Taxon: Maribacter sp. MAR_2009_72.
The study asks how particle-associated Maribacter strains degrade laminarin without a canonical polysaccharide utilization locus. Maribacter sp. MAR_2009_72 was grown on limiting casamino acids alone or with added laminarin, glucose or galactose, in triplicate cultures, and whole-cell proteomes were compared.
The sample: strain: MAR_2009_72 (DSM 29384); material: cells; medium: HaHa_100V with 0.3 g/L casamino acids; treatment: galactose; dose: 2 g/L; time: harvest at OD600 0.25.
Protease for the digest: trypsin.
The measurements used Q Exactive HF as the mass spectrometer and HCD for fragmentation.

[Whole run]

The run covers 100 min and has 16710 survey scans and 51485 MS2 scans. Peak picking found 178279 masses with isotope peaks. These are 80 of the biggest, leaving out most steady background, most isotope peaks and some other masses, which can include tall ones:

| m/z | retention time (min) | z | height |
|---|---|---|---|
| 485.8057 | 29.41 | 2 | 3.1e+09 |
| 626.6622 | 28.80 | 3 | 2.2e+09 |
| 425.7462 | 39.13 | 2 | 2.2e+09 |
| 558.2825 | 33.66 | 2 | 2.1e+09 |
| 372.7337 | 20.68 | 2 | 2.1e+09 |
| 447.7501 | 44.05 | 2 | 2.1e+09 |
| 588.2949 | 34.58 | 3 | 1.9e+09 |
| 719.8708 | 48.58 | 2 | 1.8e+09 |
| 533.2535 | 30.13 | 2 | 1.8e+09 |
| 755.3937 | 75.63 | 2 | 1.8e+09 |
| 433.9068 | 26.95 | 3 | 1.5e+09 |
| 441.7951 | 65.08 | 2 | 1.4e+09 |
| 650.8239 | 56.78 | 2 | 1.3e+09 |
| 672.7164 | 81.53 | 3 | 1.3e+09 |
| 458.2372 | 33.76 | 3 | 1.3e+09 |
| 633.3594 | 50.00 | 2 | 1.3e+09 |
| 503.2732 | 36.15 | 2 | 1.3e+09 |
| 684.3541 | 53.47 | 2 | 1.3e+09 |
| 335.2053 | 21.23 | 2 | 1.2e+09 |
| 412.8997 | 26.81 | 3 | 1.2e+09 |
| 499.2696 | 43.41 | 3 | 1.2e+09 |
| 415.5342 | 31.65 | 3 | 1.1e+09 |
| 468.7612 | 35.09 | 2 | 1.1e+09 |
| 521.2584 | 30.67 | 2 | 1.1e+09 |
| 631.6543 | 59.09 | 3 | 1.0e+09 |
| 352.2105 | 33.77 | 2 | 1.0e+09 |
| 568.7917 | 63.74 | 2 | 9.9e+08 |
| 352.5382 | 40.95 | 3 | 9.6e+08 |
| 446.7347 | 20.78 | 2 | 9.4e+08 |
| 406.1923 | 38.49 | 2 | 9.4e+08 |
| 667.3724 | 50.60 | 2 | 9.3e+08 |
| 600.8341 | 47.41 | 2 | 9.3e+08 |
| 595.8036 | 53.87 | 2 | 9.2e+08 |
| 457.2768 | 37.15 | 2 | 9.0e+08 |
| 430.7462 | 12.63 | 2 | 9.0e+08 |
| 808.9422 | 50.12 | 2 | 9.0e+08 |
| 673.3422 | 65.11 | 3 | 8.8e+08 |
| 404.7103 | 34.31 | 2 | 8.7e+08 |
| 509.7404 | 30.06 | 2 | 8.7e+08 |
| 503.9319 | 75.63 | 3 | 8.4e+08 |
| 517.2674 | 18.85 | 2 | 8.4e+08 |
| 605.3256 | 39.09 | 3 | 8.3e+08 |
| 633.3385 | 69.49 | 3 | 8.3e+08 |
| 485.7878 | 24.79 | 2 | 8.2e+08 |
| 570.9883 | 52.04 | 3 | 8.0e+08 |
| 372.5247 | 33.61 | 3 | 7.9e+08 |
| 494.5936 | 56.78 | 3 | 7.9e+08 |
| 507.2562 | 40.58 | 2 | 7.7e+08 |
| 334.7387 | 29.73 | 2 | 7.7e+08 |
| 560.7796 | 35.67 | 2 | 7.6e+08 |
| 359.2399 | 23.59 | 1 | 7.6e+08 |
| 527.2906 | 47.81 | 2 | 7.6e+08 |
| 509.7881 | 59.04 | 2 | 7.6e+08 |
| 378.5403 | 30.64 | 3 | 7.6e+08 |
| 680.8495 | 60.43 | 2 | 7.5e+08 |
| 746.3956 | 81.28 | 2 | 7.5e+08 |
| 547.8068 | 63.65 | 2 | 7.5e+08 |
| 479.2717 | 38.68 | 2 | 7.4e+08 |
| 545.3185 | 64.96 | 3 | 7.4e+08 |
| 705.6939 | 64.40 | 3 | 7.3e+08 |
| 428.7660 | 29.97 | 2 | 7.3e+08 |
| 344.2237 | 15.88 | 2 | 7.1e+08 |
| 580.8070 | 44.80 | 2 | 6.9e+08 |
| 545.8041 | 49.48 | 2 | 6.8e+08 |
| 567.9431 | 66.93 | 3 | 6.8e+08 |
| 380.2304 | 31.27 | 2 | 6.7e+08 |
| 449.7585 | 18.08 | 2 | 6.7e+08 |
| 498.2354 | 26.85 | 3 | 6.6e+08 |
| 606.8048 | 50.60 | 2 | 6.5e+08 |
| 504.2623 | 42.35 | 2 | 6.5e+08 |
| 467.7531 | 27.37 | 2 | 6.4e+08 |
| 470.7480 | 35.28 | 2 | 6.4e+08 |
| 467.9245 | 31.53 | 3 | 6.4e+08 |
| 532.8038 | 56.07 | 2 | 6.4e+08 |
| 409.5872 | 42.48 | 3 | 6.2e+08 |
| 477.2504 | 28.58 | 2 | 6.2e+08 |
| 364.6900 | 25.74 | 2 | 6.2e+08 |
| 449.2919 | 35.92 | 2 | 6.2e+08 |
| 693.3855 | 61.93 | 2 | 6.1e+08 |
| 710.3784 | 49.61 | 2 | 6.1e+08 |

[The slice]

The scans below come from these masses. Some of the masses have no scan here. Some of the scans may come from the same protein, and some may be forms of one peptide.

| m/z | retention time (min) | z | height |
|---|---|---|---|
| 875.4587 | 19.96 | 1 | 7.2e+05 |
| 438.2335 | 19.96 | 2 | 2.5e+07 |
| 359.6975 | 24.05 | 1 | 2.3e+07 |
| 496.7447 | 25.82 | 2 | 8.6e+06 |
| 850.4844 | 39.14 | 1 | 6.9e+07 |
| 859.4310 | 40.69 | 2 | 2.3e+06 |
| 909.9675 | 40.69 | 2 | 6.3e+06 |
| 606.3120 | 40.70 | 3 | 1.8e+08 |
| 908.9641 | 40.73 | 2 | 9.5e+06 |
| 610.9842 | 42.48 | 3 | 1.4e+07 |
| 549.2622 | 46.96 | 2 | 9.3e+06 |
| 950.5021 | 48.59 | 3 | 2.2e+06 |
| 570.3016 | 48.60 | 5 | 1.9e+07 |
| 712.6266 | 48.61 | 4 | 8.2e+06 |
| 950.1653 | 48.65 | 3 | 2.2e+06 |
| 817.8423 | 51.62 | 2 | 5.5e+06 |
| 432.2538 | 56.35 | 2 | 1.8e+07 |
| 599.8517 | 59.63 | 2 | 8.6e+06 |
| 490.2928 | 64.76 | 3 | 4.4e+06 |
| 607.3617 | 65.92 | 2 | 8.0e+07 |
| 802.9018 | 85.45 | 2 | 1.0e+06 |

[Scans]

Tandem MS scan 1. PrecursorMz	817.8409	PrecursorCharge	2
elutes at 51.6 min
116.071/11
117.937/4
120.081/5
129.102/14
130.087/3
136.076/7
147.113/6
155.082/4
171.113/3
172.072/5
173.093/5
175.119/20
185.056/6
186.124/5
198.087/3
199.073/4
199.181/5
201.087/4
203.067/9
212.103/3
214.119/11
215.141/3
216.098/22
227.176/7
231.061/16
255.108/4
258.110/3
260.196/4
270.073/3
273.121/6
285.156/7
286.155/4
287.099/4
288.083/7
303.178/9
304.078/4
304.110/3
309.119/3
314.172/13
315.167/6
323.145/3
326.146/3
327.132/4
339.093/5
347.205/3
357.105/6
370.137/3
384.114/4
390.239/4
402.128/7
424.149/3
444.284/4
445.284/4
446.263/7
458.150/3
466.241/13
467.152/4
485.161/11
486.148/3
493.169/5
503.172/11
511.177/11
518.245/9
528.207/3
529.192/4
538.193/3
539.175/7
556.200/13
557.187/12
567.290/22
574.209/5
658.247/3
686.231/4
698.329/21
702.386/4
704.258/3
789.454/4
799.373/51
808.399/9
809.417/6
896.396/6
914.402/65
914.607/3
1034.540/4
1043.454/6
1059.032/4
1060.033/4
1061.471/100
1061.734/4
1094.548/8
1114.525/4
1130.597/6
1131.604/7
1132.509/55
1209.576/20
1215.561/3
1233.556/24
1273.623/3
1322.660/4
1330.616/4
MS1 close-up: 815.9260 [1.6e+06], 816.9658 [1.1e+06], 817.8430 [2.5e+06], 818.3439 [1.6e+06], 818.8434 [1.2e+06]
Sequences that fit:
  DDGNTAFDTMTYQR (99%)
Protein: 3-isopropylmalate dehydrogenase (leuB, A0ABY0UGH7, Maribacter dokdonensis)
Labelled peaks:
ion	m/z
y8+	1061.471
y7+	914.402
y9+	1132.509
y6+	799.373
y10+	1233.556
NT internal	216.098
y4+	567.290
y5+	698.329
y1+	175.119
b2+	231.061
y3+	466.241
b6-H2O+	556.200
b6-NH3+	557.187
b5-H2O+	485.161
b5+	503.172
a2+	203.067
y2+	303.178
imm(Y)	136.076
b3+	288.083
b4+	402.128
y7-H2O+	896.396
y8-H2O+	1043.454
GNT internal	273.121
imm(F)	120.081
GN internal	172.072
b6+	574.209
TA internal	173.093
GNT-H2O internal	255.108
DGN internal	287.099
TA-H2O internal	155.082
b4-H2O+	384.114
b3-H2O+	270.073
b5-NH3+	486.148
b7-NH3+	704.258
NT-H2O internal	198.087

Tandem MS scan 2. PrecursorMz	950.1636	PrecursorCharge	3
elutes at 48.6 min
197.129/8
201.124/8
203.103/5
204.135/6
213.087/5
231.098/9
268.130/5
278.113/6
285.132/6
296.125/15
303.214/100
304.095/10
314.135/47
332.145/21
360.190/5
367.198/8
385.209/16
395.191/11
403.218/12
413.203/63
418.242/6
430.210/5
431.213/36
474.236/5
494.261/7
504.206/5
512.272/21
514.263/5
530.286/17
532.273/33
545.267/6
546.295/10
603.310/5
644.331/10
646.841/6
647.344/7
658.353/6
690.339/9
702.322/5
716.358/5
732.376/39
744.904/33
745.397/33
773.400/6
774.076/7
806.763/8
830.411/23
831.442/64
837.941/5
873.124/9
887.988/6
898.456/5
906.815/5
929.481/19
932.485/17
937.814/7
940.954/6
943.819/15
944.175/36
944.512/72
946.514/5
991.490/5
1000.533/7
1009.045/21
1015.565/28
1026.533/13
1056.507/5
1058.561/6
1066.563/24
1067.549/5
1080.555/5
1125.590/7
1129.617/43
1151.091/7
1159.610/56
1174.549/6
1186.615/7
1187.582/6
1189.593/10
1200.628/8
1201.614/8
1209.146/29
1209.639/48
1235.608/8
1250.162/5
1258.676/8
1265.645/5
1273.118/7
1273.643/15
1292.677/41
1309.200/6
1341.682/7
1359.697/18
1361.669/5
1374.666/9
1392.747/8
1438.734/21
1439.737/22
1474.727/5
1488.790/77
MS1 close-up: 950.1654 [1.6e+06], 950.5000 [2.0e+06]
Sequences that fit:
  ETTVVWDKNTGKPVYNAIVWQDKR picked at isotope +1 (99%)
Labelled peaks:
ion	m/z
y2+	303.214
y12+	1488.790
y6+	831.442
b4-H2O+	413.203
y19++	1159.610
y20++ M+1	1209.639
b3-H2O+	314.135
y9+	1129.617
y10+	1292.677
y5+	732.376
b4+	431.213
y12++	744.904
y20++	1209.146
y8+	1015.565
y18++	1066.563
b13-NH3+	1439.737
b13-H2O+	1438.734
b3+	332.145
y17++	1009.045
b5-H2O+	512.272
b12+	1359.697
b5+	530.286
p-H2O+++	943.819
a4+	403.218
y4+	546.295
b2+	231.098
y21++	1258.676
PV internal	197.129
y20-NH3++	1200.628
TV internal	201.124
b22++	1273.118
y19-NH3++	1151.091
b12-H2O+	1341.682
y10++ M+1	647.344
y17-NH3++	1000.533
y22++	1309.200
PVYNAI internal	658.353
b19++	1058.561
y10++	646.841
y3+	418.242
YN internal	278.113
y15++	887.988
y23+++	906.815
b6+	716.358
WDK internal	430.210
PVYN internal	474.236
b9-NH3+	1056.507
a2+	203.103
b2-H2O+	213.087
y21-NH3++	1250.162
PVY internal	360.190

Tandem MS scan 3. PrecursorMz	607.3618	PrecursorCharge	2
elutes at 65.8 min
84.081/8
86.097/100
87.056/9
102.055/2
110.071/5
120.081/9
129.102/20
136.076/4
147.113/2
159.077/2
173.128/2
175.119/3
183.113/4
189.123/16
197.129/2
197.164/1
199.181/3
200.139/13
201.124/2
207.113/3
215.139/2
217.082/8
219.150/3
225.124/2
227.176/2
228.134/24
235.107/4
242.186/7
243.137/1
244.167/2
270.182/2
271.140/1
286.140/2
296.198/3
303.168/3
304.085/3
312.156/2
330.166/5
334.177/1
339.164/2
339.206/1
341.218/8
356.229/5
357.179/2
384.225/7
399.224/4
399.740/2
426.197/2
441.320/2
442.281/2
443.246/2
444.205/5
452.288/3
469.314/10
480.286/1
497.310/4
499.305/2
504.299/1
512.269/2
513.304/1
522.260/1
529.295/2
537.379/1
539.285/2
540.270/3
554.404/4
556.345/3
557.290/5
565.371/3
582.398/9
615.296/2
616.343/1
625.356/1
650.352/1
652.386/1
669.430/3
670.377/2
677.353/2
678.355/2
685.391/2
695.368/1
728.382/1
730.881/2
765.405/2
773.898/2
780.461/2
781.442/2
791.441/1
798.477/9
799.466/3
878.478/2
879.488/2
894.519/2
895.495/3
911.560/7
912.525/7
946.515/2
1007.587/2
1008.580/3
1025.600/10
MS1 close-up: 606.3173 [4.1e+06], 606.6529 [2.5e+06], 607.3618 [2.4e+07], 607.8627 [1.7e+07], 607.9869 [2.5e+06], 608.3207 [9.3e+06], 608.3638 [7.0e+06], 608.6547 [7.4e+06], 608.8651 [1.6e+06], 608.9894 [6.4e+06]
Sequences that fit:
  IKNILSELNLG (98%)
Labelled peaks:
ion	m/z
imm(L/I)	86.097
NI internal	228.134
y2+	189.123
NI-CO internal	200.139
b4+	469.314
b9+	1025.600
b7+	798.477
imm(N)	87.056
b5+	582.398
NIL internal	341.218
imm(K-NH3)	84.081
SE internal	217.082
b2+	242.186
b8+	911.560
b3+	356.229
LSE internal	330.166
LS-H2O internal	183.113
a5+	554.404
y4-NH3+	399.224
b9-NH3+	1008.580
b4-NH3+	452.288
y3+	303.168
b6+	669.430
IL-CO internal	199.181
b5-NH3+	565.371
ELN internal	357.179
b7-NH3+	781.442
IL internal	227.176
imm(E)	102.055
LSE-H2O internal	312.156
b9-H2O+	1007.587
a4+	441.320
y6-NH3+	615.296
y3-NH3+	286.140
LS internal	201.124
ELN-H2O internal	339.164
b7-H2O+	780.461
LS-CO internal	173.128
b7++	399.740
b9++	513.304
y7-NH3+	728.382
b9-H2O++	504.299
b3-NH3+	339.206

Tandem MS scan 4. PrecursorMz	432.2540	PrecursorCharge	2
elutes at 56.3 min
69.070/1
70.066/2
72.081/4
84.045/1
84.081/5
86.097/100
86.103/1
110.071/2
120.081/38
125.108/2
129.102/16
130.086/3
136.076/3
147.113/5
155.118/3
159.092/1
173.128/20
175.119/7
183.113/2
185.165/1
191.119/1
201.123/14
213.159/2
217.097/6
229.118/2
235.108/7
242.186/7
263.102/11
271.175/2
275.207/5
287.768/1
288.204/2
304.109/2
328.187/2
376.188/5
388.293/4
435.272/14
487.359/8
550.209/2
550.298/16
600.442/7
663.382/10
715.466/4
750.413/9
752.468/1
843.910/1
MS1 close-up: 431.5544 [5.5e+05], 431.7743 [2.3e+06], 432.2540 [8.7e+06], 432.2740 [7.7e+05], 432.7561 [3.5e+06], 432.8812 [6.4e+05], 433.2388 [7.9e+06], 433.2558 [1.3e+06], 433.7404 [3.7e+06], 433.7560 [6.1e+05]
Sequences that fit:
  LSIDFIR (99%)
Labelled peaks:
ion	m/z
imm(L/I)	86.097
imm(F)	120.081
a2+	173.128
y4+	550.298
b2+	201.123
y3+	435.272
DF internal	263.102
y5+	663.382
y6+	750.413
DF-CO internal	235.108
y1+	175.119
IDF internal	376.188
ID internal	229.118
b2-H2O+	183.113
y2+	288.204
y2-NH3+	271.175

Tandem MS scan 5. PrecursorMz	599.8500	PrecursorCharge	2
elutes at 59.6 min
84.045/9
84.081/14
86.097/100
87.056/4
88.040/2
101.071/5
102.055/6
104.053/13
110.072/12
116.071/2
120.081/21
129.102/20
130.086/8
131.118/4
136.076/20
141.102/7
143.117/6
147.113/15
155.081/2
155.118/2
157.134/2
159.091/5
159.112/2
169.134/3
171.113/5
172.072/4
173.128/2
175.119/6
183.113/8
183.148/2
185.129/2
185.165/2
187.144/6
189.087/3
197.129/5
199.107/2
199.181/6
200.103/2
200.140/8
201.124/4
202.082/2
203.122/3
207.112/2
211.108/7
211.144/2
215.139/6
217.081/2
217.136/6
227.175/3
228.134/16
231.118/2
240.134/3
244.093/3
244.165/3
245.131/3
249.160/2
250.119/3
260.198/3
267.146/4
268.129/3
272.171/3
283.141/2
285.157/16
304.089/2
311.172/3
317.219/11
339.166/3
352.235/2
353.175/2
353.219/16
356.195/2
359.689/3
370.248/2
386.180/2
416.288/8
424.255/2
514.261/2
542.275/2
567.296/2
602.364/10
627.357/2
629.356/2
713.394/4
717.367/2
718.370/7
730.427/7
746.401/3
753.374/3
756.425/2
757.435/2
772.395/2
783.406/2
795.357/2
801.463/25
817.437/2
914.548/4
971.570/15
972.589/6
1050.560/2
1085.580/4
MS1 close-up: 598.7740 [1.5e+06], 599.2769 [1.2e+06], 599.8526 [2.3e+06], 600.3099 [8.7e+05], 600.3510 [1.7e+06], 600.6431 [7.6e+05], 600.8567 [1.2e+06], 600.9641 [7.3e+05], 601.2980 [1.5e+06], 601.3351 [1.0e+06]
Sequences that fit:
  LNGLAQWVGIK (99%)
Protein: Uncharacterized protein (CJ263_08250, A0A223V5T9, Maribacter cobaltidurans)
Labelled peaks:
ion	m/z
imm(L/I)	86.097
y7+	801.463
y1-H2O+	129.102
b3+	285.157
b2+	228.134
y1+	147.113
y9+	971.570
imm(K-NH3)	84.081
y3+	317.219
y5+	602.364
imm(Q-NH3)	84.045
y1-NH3+	130.086
y4+	416.288
a2+	200.140
b2-NH3+	211.108
y6+	730.427
GL-CO internal	143.117
imm(W)	159.091
GL internal	171.113
imm(Q)	101.071
y6-NH3+	713.394
imm(N)	87.056
y8+	914.548
NG internal	172.072
b3-H2O+	267.146
y2+	260.198
b3-NH3+	268.129
LA-CO internal	157.134
AQ internal	200.103
LA internal	185.129
NGLA internal	356.195
AQW internal	386.180

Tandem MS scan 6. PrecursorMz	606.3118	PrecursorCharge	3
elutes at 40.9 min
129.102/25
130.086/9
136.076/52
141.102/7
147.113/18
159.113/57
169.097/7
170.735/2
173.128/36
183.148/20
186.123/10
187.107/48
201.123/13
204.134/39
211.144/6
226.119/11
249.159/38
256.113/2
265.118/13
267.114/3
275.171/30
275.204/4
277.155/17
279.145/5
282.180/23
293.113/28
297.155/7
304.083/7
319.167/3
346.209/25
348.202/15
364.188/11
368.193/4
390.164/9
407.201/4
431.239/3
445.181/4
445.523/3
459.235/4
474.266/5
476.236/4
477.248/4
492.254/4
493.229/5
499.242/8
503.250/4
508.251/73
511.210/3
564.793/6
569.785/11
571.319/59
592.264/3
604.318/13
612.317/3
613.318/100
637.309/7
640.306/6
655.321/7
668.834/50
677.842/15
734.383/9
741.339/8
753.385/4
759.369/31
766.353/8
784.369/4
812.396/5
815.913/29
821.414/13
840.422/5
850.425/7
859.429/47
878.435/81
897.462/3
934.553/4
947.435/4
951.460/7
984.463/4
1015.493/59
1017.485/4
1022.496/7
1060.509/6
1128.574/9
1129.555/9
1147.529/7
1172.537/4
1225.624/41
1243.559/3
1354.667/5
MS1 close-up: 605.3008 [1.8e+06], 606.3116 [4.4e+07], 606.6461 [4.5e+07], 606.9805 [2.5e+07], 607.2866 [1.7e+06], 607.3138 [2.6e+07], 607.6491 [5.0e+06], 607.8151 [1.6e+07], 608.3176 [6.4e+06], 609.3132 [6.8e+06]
Sequences that fit:
  VSLYEPIHGSYPQAAGK (99%)
Protein: 3-isopropylmalate dehydrogenase (leuB, A0ABY0UGH7, Maribacter dokdonensis)
Labelled peaks:
ion	m/z
y12++	613.318
y9+	878.435
y10++	508.251
y6+	571.319
y10+	1015.493
a2+	159.113
imm(Y)	136.076
y13-H2O++	668.834
b2+	187.107
y16++	859.429
y12+	1225.624
y2+	204.134
LY-CO internal	249.159
SL-CO internal	173.128
y14++	759.369
y3+	275.171
y15++	815.913
YE internal	293.113
y1-H2O+	129.102
y4+	346.209
b3-H2O+	282.180
PI-CO internal	183.148
y1+	147.113
LY internal	277.155
PIH internal	348.202
y13++	677.842
SL internal	201.123
y8+	821.414
YE-CO internal	265.118
y12-H2O++	604.318
PQ internal	226.119
SLY internal	364.188
y2-H2O+	186.123
y11+	1128.574
y7+	734.383
y1-NH3+	130.086
YEP internal	390.164
y10-H2O++	499.242
b2-H2O+	169.097
y16-H2O++	850.425
PQA internal	297.155
PIHGSY internal	655.321
y11++	564.793
PI internal	211.144
y13+	1354.667
y5+	474.266
SLYE internal	493.229
HGSY internal	445.181
PQAA internal	368.193
LYEP internal	503.250
PIHGS internal	492.254
EPIH internal	477.248

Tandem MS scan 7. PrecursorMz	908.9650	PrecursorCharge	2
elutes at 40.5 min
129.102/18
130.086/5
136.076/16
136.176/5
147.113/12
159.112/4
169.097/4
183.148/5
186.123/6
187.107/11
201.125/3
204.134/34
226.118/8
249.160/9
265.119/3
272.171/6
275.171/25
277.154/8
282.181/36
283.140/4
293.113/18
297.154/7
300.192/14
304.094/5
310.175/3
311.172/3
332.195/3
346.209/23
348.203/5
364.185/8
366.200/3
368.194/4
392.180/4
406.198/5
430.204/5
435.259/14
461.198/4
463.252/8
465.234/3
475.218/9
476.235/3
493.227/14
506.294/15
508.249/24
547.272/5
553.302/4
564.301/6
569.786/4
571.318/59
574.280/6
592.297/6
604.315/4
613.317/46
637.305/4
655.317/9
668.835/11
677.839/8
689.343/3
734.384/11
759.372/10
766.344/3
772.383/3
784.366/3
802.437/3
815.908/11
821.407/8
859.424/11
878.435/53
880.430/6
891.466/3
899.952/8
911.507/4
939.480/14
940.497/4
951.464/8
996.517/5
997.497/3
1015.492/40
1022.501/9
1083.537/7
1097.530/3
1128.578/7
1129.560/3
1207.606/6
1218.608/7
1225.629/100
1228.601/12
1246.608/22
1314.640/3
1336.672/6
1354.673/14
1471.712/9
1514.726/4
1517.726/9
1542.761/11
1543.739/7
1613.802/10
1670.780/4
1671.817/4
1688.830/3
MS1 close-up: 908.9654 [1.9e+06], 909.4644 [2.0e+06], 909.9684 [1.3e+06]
The same neutral mass as scan 6, in a different charge state and at about the same time. Shared peaks include scan 6's y11+, y12+, y12++, y13+, y13++, y14++, y15++ and y16++.
Sequences that fit:
  VSLYEPIHGSYPQAAGK (99%)
Protein: 3-isopropylmalate dehydrogenase (leuB, A0ABY0UGH7, Maribacter dokdonensis)
Labelled peaks:
ion	m/z
y12+	1225.629
y6+	571.318
y9+	878.435
y12++	613.317
y10+	1015.492
b3-H2O+	282.181
y2+	204.134
y3+	275.171
y10++	508.249
y4+	346.209
b11+	1246.608
y1-H2O+	129.102
YE internal	293.113
imm(Y)	136.076
y13+	1354.673
b8+	939.480
SLYE internal	493.227
b3+	300.192
a4+	435.259
b11-H2O+	1228.601
y1+	147.113
y16++	859.424
y13-H2O++	668.835
b2+	187.107
y7+	734.384
b14+	1542.761
y15++	815.908
y14++	759.372
b15+	1613.802
LY-CO internal	249.160
PIHGSY internal	655.317
y14+	1517.726
b13+	1471.712
y13++	677.839
b4+	463.252
LY internal	277.154
PQ internal	226.118
y8+	821.407
p-H2O++	899.952
SLY internal	364.185
PQA internal	297.154
a11+	1218.608
y11+	1128.578
b10+	1083.537
y13-H2O+	1336.672
y2-H2O+	186.123
a5+	564.301
y12-H2O+	1207.606
b5+	592.297
b5-H2O+	574.280
LYE internal	406.198
b9+	996.517
PIH internal	348.203
y1-NH3+	130.086
y12-H2O++	604.315
PQAA internal	368.194
b2-H2O+	169.097
a2+	159.112
b6+	689.343
y10-H2O+	997.497
SL internal	201.125
YE-CO internal	265.119
b7+	802.437

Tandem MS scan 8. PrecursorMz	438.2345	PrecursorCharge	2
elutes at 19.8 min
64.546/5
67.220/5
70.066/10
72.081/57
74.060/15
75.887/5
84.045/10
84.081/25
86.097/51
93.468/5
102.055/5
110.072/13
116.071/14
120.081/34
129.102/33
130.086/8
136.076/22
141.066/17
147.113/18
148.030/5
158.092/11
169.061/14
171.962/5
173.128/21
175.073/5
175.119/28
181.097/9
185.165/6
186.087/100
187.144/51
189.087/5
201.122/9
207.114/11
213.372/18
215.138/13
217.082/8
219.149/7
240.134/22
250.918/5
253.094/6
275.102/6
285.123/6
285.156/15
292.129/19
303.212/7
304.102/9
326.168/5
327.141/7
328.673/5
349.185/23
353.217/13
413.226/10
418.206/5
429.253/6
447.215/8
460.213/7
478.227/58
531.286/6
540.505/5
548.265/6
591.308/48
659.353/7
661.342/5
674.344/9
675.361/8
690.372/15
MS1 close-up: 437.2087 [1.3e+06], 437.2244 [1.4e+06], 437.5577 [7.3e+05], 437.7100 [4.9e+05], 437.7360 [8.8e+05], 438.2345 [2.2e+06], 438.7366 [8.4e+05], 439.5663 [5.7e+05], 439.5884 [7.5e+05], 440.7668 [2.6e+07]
Sequences that fit:
  ANVLESSR (99%)
Protein: 3-isopropylmalate dehydrogenase (leuB, A0ABY0UGH7, Maribacter dokdonensis)
Labelled peaks:
ion	m/z
b2+	186.087
y4+	478.227
imm(V)	72.081
imm(L/I)	86.097
y5+	591.308
y1+	175.119
y3+	349.185
y6+	690.372
b3+	285.156
b2-NH3+	169.061
a2+	158.092
imm(E-H2O)	84.045
ES internal	217.082
y4-H2O+	460.213
ES-CO internal	189.087
imm(E)	102.055
SS internal	175.073

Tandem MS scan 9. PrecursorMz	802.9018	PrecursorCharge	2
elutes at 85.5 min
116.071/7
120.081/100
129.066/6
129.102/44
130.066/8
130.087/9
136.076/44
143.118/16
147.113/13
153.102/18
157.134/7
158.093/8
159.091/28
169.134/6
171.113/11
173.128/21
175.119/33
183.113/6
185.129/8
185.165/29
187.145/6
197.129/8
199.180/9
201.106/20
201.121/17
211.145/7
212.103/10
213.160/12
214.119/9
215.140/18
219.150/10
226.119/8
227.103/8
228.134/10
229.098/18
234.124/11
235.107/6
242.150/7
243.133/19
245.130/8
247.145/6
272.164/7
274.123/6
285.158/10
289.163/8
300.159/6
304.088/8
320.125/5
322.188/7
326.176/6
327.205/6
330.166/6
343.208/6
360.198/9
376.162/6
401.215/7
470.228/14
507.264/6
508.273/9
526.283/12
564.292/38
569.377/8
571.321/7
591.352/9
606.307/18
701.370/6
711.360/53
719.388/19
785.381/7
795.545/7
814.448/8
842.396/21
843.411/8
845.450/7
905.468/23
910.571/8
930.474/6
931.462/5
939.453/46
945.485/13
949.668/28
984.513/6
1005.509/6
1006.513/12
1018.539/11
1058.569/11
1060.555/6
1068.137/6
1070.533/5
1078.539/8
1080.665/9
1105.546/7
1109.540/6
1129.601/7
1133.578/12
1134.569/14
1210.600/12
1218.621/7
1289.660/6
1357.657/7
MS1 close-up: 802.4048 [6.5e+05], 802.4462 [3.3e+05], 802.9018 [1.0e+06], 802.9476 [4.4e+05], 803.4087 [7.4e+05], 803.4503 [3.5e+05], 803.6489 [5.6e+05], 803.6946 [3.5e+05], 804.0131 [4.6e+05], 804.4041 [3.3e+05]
Sequences that fit: unknown

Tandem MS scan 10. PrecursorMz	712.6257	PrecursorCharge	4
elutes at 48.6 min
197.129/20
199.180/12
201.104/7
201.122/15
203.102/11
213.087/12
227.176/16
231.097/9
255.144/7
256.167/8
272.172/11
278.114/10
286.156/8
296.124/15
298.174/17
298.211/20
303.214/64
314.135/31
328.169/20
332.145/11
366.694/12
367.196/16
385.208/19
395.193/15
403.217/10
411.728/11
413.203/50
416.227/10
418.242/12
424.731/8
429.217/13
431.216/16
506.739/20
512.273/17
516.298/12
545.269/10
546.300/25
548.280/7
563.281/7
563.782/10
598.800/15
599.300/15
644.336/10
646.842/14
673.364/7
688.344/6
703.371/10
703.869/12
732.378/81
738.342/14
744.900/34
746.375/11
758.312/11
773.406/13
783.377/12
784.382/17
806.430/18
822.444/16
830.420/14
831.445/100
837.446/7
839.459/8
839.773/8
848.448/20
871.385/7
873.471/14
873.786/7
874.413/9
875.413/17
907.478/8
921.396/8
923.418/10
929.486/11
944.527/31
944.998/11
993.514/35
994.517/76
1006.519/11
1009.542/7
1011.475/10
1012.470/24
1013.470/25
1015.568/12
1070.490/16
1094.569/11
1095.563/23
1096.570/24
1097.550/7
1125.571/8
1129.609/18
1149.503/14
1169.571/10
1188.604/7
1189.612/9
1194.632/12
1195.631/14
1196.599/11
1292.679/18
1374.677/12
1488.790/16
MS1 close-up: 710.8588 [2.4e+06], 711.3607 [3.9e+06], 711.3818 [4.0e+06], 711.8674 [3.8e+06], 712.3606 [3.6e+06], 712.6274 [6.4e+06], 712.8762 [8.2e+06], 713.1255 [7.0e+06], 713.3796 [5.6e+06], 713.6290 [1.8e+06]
Sequences that fit:
  ETTVVWDKNTGKPVYNAIVWQDKR (99%)
Labelled peaks:
ion	m/z
y6+	831.445
y5+	732.378
y2+	303.214
b4-H2O+	413.203
y12++	744.900
b3-H2O+	314.135
y7+	944.527
y4+	546.300
y20+++	806.430
y10+	1292.679
y9+	1129.609
b5-H2O+	512.273
y12+	1488.790
b4+	431.216
y10++	646.842
y19+++	773.406
y5++	366.694
b2-H2O+	213.087
y3+	418.242
y8+	1015.568
a2+	203.102
b3+	332.145
y16++	944.998
y6++	416.227
a4+	403.217
PVYNA internal	545.269
b2+	231.097
y21+++	839.459

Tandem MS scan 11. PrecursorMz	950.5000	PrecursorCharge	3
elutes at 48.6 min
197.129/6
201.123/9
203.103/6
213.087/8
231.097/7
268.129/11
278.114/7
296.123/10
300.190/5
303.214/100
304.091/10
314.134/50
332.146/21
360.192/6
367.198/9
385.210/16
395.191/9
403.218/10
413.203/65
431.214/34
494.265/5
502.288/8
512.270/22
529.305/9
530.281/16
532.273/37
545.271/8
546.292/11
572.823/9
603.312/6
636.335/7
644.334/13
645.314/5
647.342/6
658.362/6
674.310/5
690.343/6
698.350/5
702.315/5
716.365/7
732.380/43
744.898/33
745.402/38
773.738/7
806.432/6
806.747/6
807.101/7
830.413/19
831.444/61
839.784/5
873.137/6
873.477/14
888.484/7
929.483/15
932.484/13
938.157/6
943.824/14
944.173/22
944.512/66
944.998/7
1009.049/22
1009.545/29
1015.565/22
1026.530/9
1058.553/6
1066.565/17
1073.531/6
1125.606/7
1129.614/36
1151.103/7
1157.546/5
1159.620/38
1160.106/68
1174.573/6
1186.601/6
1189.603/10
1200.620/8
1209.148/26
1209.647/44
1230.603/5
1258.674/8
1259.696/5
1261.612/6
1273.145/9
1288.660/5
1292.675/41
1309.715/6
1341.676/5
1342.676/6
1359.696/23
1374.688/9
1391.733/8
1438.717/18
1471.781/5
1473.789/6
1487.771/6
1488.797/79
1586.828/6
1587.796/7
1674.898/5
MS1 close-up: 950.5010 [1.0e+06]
Sequences that fit:
  ETTVVWDKNTGKPVYNAIVWQDKR picked at isotope +2 (99%)
Labelled peaks:
ion	m/z
y2+	303.214
y12+	1488.797
p-NH3+++ M+1	944.512
b4-H2O+	413.203
y6+	831.444
b3-H2O+	314.134
y20++ M+1	1209.647
y5+	732.380
y10+	1292.675
y12++ M+1	745.402
y19++	1159.620
y9+	1129.614
b4+	431.214
y12++	744.898
y17++ M+1	1009.545
y20++	1209.148
b12+	1359.696
y8+	1015.565
b5-H2O+	512.270
y17++	1009.049
p-NH3+++	944.173
b3+	332.146
b13-H2O+	1438.717
y18++	1066.565
b5+	530.281
y22+++ M+1	873.477
p-H2O+++	943.824
y4+	546.292
a4+	403.218
TV internal	201.123
b22++	1273.145
PVYNA internal	545.271
a5+	502.288
y20-NH3++	1200.620
b2-H2O+	213.087
y11+	1391.733
y21++	1258.674
b2+	231.097
y19-NH3++	1151.103
b6+	716.365
y16++	944.998
YN internal	278.114
PVY internal	360.192
b12-NH3+	1342.676
PV internal	197.129
b9+	1073.531
y22+++	873.137
b10+	1174.573
a2+	203.103
b19++	1058.553
b12-H2O+	1341.676
b6-H2O+	698.350
y12-NH3+	1471.781
TVV internal	300.190
b10-NH3+	1157.546

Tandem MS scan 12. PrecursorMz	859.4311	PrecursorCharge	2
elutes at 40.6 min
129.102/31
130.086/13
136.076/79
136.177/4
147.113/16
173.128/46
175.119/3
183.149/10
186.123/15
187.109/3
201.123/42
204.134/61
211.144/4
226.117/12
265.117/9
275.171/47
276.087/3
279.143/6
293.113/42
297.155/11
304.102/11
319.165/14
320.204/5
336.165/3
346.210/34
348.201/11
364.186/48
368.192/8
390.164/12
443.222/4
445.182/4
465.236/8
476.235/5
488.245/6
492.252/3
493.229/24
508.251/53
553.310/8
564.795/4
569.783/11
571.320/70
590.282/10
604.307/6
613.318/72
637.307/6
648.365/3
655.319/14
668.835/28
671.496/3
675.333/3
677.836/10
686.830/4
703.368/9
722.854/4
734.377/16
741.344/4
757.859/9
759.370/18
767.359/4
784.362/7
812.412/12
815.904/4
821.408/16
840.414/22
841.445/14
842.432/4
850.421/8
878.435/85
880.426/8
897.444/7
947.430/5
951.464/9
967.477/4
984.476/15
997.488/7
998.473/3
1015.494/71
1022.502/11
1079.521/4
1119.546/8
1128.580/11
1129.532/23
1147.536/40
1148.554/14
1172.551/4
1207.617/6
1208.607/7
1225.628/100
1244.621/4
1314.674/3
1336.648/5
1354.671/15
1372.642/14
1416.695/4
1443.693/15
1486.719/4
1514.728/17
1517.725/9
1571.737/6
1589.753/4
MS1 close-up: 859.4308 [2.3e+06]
Compared with scan 6, the neutral mass is about 99.07 Da lighter. The two peak together, so the shorter may have broken off the longer in the ion source. The peaks in common include that scan's y11+, y11++, y12+, y12++, y13+, y13++, y14++ and y15++.
Sequences that fit:
  SLYEPIHGSYPQAAGK (99%)
Protein: 3-isopropylmalate dehydrogenase (leuB, A0ABY0UGH7, Maribacter dokdonensis)
Labelled peaks:
ion	m/z
y12+	1225.628
y9+	878.435
imm(Y)	136.076
y12++	613.318
y10+	1015.494
y6+	571.320
y2+	204.134
y10++	508.251
b3+	364.186
y3+	275.171
a2+	173.128
b2+	201.123
YE internal	293.113
b10+	1147.536
y4+	346.210
y1-H2O+	129.102
y13-H2O++	668.835
b4+	493.229
b10-H2O+	1129.532
b7+	840.414
y14++	759.370
b14+	1514.728
y1+	147.113
y8+	821.408
y7+	734.377
y2-H2O+	186.123
b13+	1443.693
y13+	1354.671
b9+	984.476
b12+	1372.642
PIHGSY internal	655.319
y1-NH3+	130.086
YEP internal	390.164
PQ internal	226.117
y11+	1128.580
PQA internal	297.155
PIH internal	348.201
y13++	677.836
PI-CO internal	183.149
b5+	590.282
YE-CO internal	265.117
b14++	757.859
y14+	1517.725
b6+	703.368
PQAA internal	368.192
a10+	1119.546
a4+	465.236
p-H2O++	850.421
y10-H2O+	997.488
b8+	897.444
y12-NH3+	1208.607
y12-H2O+	1207.617
y12-H2O++	604.307
b15+	1571.737
y13-H2O+	1336.648
b12++	686.830
y11++	564.795
y15++	815.904
HGSY internal	445.182
PI internal	211.144
y2-NH3+	187.109
PIHGS internal	492.252
y10-NH3+	998.473

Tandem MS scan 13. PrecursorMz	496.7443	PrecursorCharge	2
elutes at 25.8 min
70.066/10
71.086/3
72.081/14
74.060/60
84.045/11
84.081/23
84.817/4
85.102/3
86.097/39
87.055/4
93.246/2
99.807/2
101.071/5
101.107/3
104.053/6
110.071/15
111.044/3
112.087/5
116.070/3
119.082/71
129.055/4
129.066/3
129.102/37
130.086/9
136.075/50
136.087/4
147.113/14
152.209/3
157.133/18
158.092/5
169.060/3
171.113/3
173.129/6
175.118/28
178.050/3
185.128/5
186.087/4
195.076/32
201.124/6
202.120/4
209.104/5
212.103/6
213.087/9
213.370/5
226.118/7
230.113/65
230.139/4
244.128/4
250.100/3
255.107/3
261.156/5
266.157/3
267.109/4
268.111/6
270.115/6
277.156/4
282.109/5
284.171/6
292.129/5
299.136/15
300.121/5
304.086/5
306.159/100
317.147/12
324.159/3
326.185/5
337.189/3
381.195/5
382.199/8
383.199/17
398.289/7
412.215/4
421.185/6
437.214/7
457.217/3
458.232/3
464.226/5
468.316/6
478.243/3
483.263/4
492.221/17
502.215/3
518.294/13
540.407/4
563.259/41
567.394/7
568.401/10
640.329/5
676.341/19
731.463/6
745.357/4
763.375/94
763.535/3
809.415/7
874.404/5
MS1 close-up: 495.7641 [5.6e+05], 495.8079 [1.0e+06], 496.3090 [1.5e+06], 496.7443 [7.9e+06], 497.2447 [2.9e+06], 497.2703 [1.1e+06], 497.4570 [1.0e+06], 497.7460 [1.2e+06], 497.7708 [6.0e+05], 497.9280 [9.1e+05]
Sequences that fit:
  TQSLAADMR (99%)
Protein: Uncharacterized protein (CJ263_08250, A0A223V5T9, Maribacter cobaltidurans)
Labelled peaks:
ion	m/z
y2+	306.159
y7+	763.375
b2+	230.113
a1+	74.060
y5+	563.259
imm(L/I)	86.097
y1+	175.118
y6+	676.341
LA-CO internal	157.133
y4+	492.221
b3-H2O+	299.136
b3+	317.147
imm(Q-NH3)	84.045
b2-NH3+	213.087
y8-H2O++	437.214
SL internal	201.124
y3+	421.185
SL-CO internal	173.129
b2-H2O+	212.103
imm(M)	104.053
imm(Q)	101.071
LA internal	185.128
y8-NH3+	874.404
y1-NH3+	158.092
imm(R-NH3)	112.087
b3-NH3+	300.121
a2+	202.120
y7-H2O+	745.357
b4-H2O+	412.215

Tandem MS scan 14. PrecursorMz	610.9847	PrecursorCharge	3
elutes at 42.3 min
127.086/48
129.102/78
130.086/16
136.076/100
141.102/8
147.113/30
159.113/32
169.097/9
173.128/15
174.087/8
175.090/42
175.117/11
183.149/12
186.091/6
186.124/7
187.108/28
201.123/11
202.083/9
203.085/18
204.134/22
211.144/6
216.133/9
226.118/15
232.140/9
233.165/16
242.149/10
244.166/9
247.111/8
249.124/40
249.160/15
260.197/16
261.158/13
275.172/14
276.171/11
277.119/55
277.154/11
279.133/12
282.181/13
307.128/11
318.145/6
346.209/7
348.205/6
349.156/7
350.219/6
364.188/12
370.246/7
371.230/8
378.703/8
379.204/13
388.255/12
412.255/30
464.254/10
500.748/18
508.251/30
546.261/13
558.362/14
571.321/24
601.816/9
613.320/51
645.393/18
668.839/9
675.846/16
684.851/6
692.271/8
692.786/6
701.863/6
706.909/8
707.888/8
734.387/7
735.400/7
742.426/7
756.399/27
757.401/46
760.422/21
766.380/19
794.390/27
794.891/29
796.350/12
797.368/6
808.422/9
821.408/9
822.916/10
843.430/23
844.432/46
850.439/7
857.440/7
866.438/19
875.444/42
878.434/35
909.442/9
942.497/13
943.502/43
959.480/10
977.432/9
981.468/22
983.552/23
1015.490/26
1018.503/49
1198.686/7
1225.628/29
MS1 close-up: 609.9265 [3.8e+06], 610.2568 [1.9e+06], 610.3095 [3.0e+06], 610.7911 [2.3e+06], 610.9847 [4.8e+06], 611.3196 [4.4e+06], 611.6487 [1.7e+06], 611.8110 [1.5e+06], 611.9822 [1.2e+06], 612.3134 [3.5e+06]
Relative to scan 7, this peptide measures about 14.02 Da heavier. Recurring here: that scan's y6+, y7+, y8+, y9+, y10+, y10++, y12+ and y12++. Shifted by that mass, divided by the ion's charge: scan 7's y13++ to 684.851, y14++ to 766.380, y15++ to 822.916, y16++ to 866.438.
Sequences that fit:
  VSLYE[Methyl]PIHGSYPQAAGK (90%)
Protein: 3-isopropylmalate dehydrogenase (leuB, A0ABY0UGH7, Maribacter dokdonensis)
Labelled peaks:
ion	m/z
imm(Y)	136.076
y1-H2O+	129.102
y12++	613.320
y9+	878.434
a2+	159.113
y10++	508.251
y1+	147.113
y12+	1225.628
b2+	187.108
y10+	1015.490
y6+	571.321
y2+	204.134
y14++	766.380
y16++	866.438
y1-NH3+	130.086
y13-H2O++	675.846
y3+	275.172
b3-H2O+	282.181
SLY internal	364.188
y15++	822.916
y8+	821.408
b2-H2O+	169.097
y4+	346.209
y7+	734.387
y2-H2O+	186.124
y16-H2O++	857.440
PIH internal	348.205
y13++	684.851

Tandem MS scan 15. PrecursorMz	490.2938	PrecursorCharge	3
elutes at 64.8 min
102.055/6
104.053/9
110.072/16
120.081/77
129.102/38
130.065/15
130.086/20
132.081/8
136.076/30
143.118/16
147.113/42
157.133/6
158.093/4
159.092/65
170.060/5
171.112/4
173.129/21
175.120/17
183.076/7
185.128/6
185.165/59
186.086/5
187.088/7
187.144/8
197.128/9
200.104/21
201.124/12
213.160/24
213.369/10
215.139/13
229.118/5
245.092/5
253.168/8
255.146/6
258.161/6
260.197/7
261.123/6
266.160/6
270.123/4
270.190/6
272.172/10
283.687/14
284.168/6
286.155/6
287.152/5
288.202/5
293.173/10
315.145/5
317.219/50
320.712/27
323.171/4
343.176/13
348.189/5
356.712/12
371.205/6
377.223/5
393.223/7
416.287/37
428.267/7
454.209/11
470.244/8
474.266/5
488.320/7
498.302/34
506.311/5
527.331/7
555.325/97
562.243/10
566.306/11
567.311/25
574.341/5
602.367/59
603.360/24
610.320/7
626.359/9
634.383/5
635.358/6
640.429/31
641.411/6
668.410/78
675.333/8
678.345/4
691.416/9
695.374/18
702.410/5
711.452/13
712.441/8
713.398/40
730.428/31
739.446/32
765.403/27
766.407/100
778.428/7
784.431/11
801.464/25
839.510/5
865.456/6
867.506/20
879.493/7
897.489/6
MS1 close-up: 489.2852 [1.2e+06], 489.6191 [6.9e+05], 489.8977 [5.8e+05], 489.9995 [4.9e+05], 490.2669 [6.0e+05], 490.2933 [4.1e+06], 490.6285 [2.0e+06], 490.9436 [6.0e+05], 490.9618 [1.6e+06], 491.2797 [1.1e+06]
Relative to scan 5, the neutral mass is about 270.17 Da heavier. Shared peaks include scan 5's y1+, y2+, y3+, y4+, y5+, y6+ and y7+. Moved by the same mass: that scan's b2+ to 498.302 (b4+ here), b3+ to 555.325 (b5+ here).
Sequences that fit:
  IRLN[Deamidated]GLAQWVGIK (98%)
Protein: Uncharacterized protein (CJ263_08250, A0A223V5T9, Maribacter cobaltidurans)
Labelled peaks:
ion	m/z
b5+	555.325
b6+	668.410
imm(W)	159.092
y5+	602.367
y3+	317.219
y1+	147.113
y6-NH3+	713.398
y1-H2O+	129.102
y4+	416.287
b4+	498.302
b7+	739.446
y6+	730.428
y7+	801.464
y1-NH3+	130.086
b8+	867.506
WVG internal	343.176
a7+	711.452
y7-NH3+	784.431
y5-NH3++	293.173
b2-NH3+	253.168
a5+	527.331
y2+	260.197
b2+	270.190
a8+	839.510

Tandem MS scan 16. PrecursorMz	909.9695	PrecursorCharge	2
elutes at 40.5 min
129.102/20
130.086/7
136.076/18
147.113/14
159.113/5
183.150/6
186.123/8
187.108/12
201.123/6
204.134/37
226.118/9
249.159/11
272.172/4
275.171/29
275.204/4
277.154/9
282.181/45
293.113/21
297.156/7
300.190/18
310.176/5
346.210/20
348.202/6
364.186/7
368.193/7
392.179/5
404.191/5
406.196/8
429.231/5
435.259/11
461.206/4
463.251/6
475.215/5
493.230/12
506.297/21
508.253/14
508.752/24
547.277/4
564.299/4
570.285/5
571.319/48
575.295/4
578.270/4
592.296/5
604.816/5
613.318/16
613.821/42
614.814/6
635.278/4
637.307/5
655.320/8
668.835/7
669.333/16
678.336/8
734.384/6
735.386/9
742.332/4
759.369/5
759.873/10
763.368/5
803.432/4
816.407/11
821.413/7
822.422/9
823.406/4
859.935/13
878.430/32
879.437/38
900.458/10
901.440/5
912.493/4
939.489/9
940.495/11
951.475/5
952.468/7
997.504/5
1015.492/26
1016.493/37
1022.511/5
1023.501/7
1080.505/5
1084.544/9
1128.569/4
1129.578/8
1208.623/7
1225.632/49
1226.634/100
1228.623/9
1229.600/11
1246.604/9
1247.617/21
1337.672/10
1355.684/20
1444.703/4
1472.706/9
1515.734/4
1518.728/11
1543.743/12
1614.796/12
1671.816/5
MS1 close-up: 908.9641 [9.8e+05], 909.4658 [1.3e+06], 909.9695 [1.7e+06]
Sequences that fit:
  VSLYEPIHGSYPQAAGK picked at isotope +2 (99%)
Protein: 3-isopropylmalate dehydrogenase (leuB, A0ABY0UGH7, Maribacter dokdonensis)
Labelled peaks:
ion	m/z
y12+ M+1	1226.634
y12+	1225.632
y6+	571.319
b3-H2O+	282.181
y12++ M+1	613.821
y9+ M+1	879.437
y10+ M+1	1016.493
y2+	204.134
y9+	878.430
y3+	275.171
y10+	1015.492
y10++ M+1	508.752
b11+ M+1	1247.617
YE internal	293.113
y1-H2O+	129.102
y4+	346.210
b3+	300.190
imm(Y)	136.076
y13-NH3++	669.333
y12++	613.318
y10++	508.253
y1+	147.113
SLYE internal	493.230
b2+	187.108
a4+	435.259
LY-CO internal	249.159
b8+ M+1	940.495
y14++ M+1	759.873
p-NH3++	900.458
b8+	939.489
b11+	1246.604
y8+ M+1	822.422
PQ internal	226.118
LY internal	277.154
y7+ M+1	735.386
PIHGSY internal	655.320
y11+ M+1	1129.578
LYE internal	406.196
y2-H2O+	186.123
y1-NH3+	130.086
y8+	821.413
SLY internal	364.186
y13-H2O++	668.835
PQA internal	297.156
PQAA internal	368.193
y7+	734.384
PIH internal	348.202
SL internal	201.123
b4+	463.251
y14++	759.369
b5+	592.296
a2+	159.113
b14-NH3++	763.368
y11+	1128.569
a5+	564.299

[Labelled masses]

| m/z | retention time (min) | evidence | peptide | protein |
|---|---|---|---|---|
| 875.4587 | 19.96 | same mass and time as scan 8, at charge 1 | ANVLESSR | leuB |
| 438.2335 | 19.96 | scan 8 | ANVLESSR | leuB |
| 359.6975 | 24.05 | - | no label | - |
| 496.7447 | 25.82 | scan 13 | TQSLAADMR | Uncharacterized protein (A0A223V5T9) |
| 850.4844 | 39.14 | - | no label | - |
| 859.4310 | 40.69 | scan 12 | SLYEPIHGSYPQAAGK | leuB |
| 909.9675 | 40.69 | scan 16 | VSLYEPIHGSYPQAAGK picked at isotope +2 | leuB |
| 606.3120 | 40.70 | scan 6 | VSLYEPIHGSYPQAAGK | leuB |
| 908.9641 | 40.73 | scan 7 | VSLYEPIHGSYPQAAGK | leuB |
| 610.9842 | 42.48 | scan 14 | VSLYE[Methyl]PIHGSYPQAAGK | leuB |
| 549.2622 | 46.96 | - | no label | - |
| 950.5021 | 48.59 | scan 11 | ETTVVWDKNTGKPVYNAIVWQDKR picked at isotope +2 | - |
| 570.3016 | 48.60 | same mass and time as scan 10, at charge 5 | ETTVVWDKNTGKPVYNAIVWQDKR | - |
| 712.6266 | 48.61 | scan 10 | ETTVVWDKNTGKPVYNAIVWQDKR | - |
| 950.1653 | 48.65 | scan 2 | ETTVVWDKNTGKPVYNAIVWQDKR picked at isotope +1 | - |
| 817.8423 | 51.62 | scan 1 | DDGNTAFDTMTYQR | leuB |
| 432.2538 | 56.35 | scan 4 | LSIDFIR | - |
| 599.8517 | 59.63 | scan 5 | LNGLAQWVGIK | Uncharacterized protein (A0A223V5T9) |
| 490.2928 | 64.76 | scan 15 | IRLN[Deamidated]GLAQWVGIK | Uncharacterized protein (A0A223V5T9) |
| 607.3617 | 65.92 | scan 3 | IKNILSELNLG | - |
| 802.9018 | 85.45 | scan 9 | no label | - |

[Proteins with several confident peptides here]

- Scans 1, 6, 7, 8, 12, 14 and 16: 4 peptides of 3-isopropylmalate dehydrogenase (leuB, A0ABY0UGH7, Maribacter dokdonensis). These scans cover residues 150-163, 190-197 and 270-286 of its 351 residues.
- Scans 5, 13 and 15: 3 peptides of Uncharacterized protein (CJ263_08250, A0A223V5T9, Maribacter cobaltidurans). These scans cover residues 51-63 and 68-76 of its 318 residues.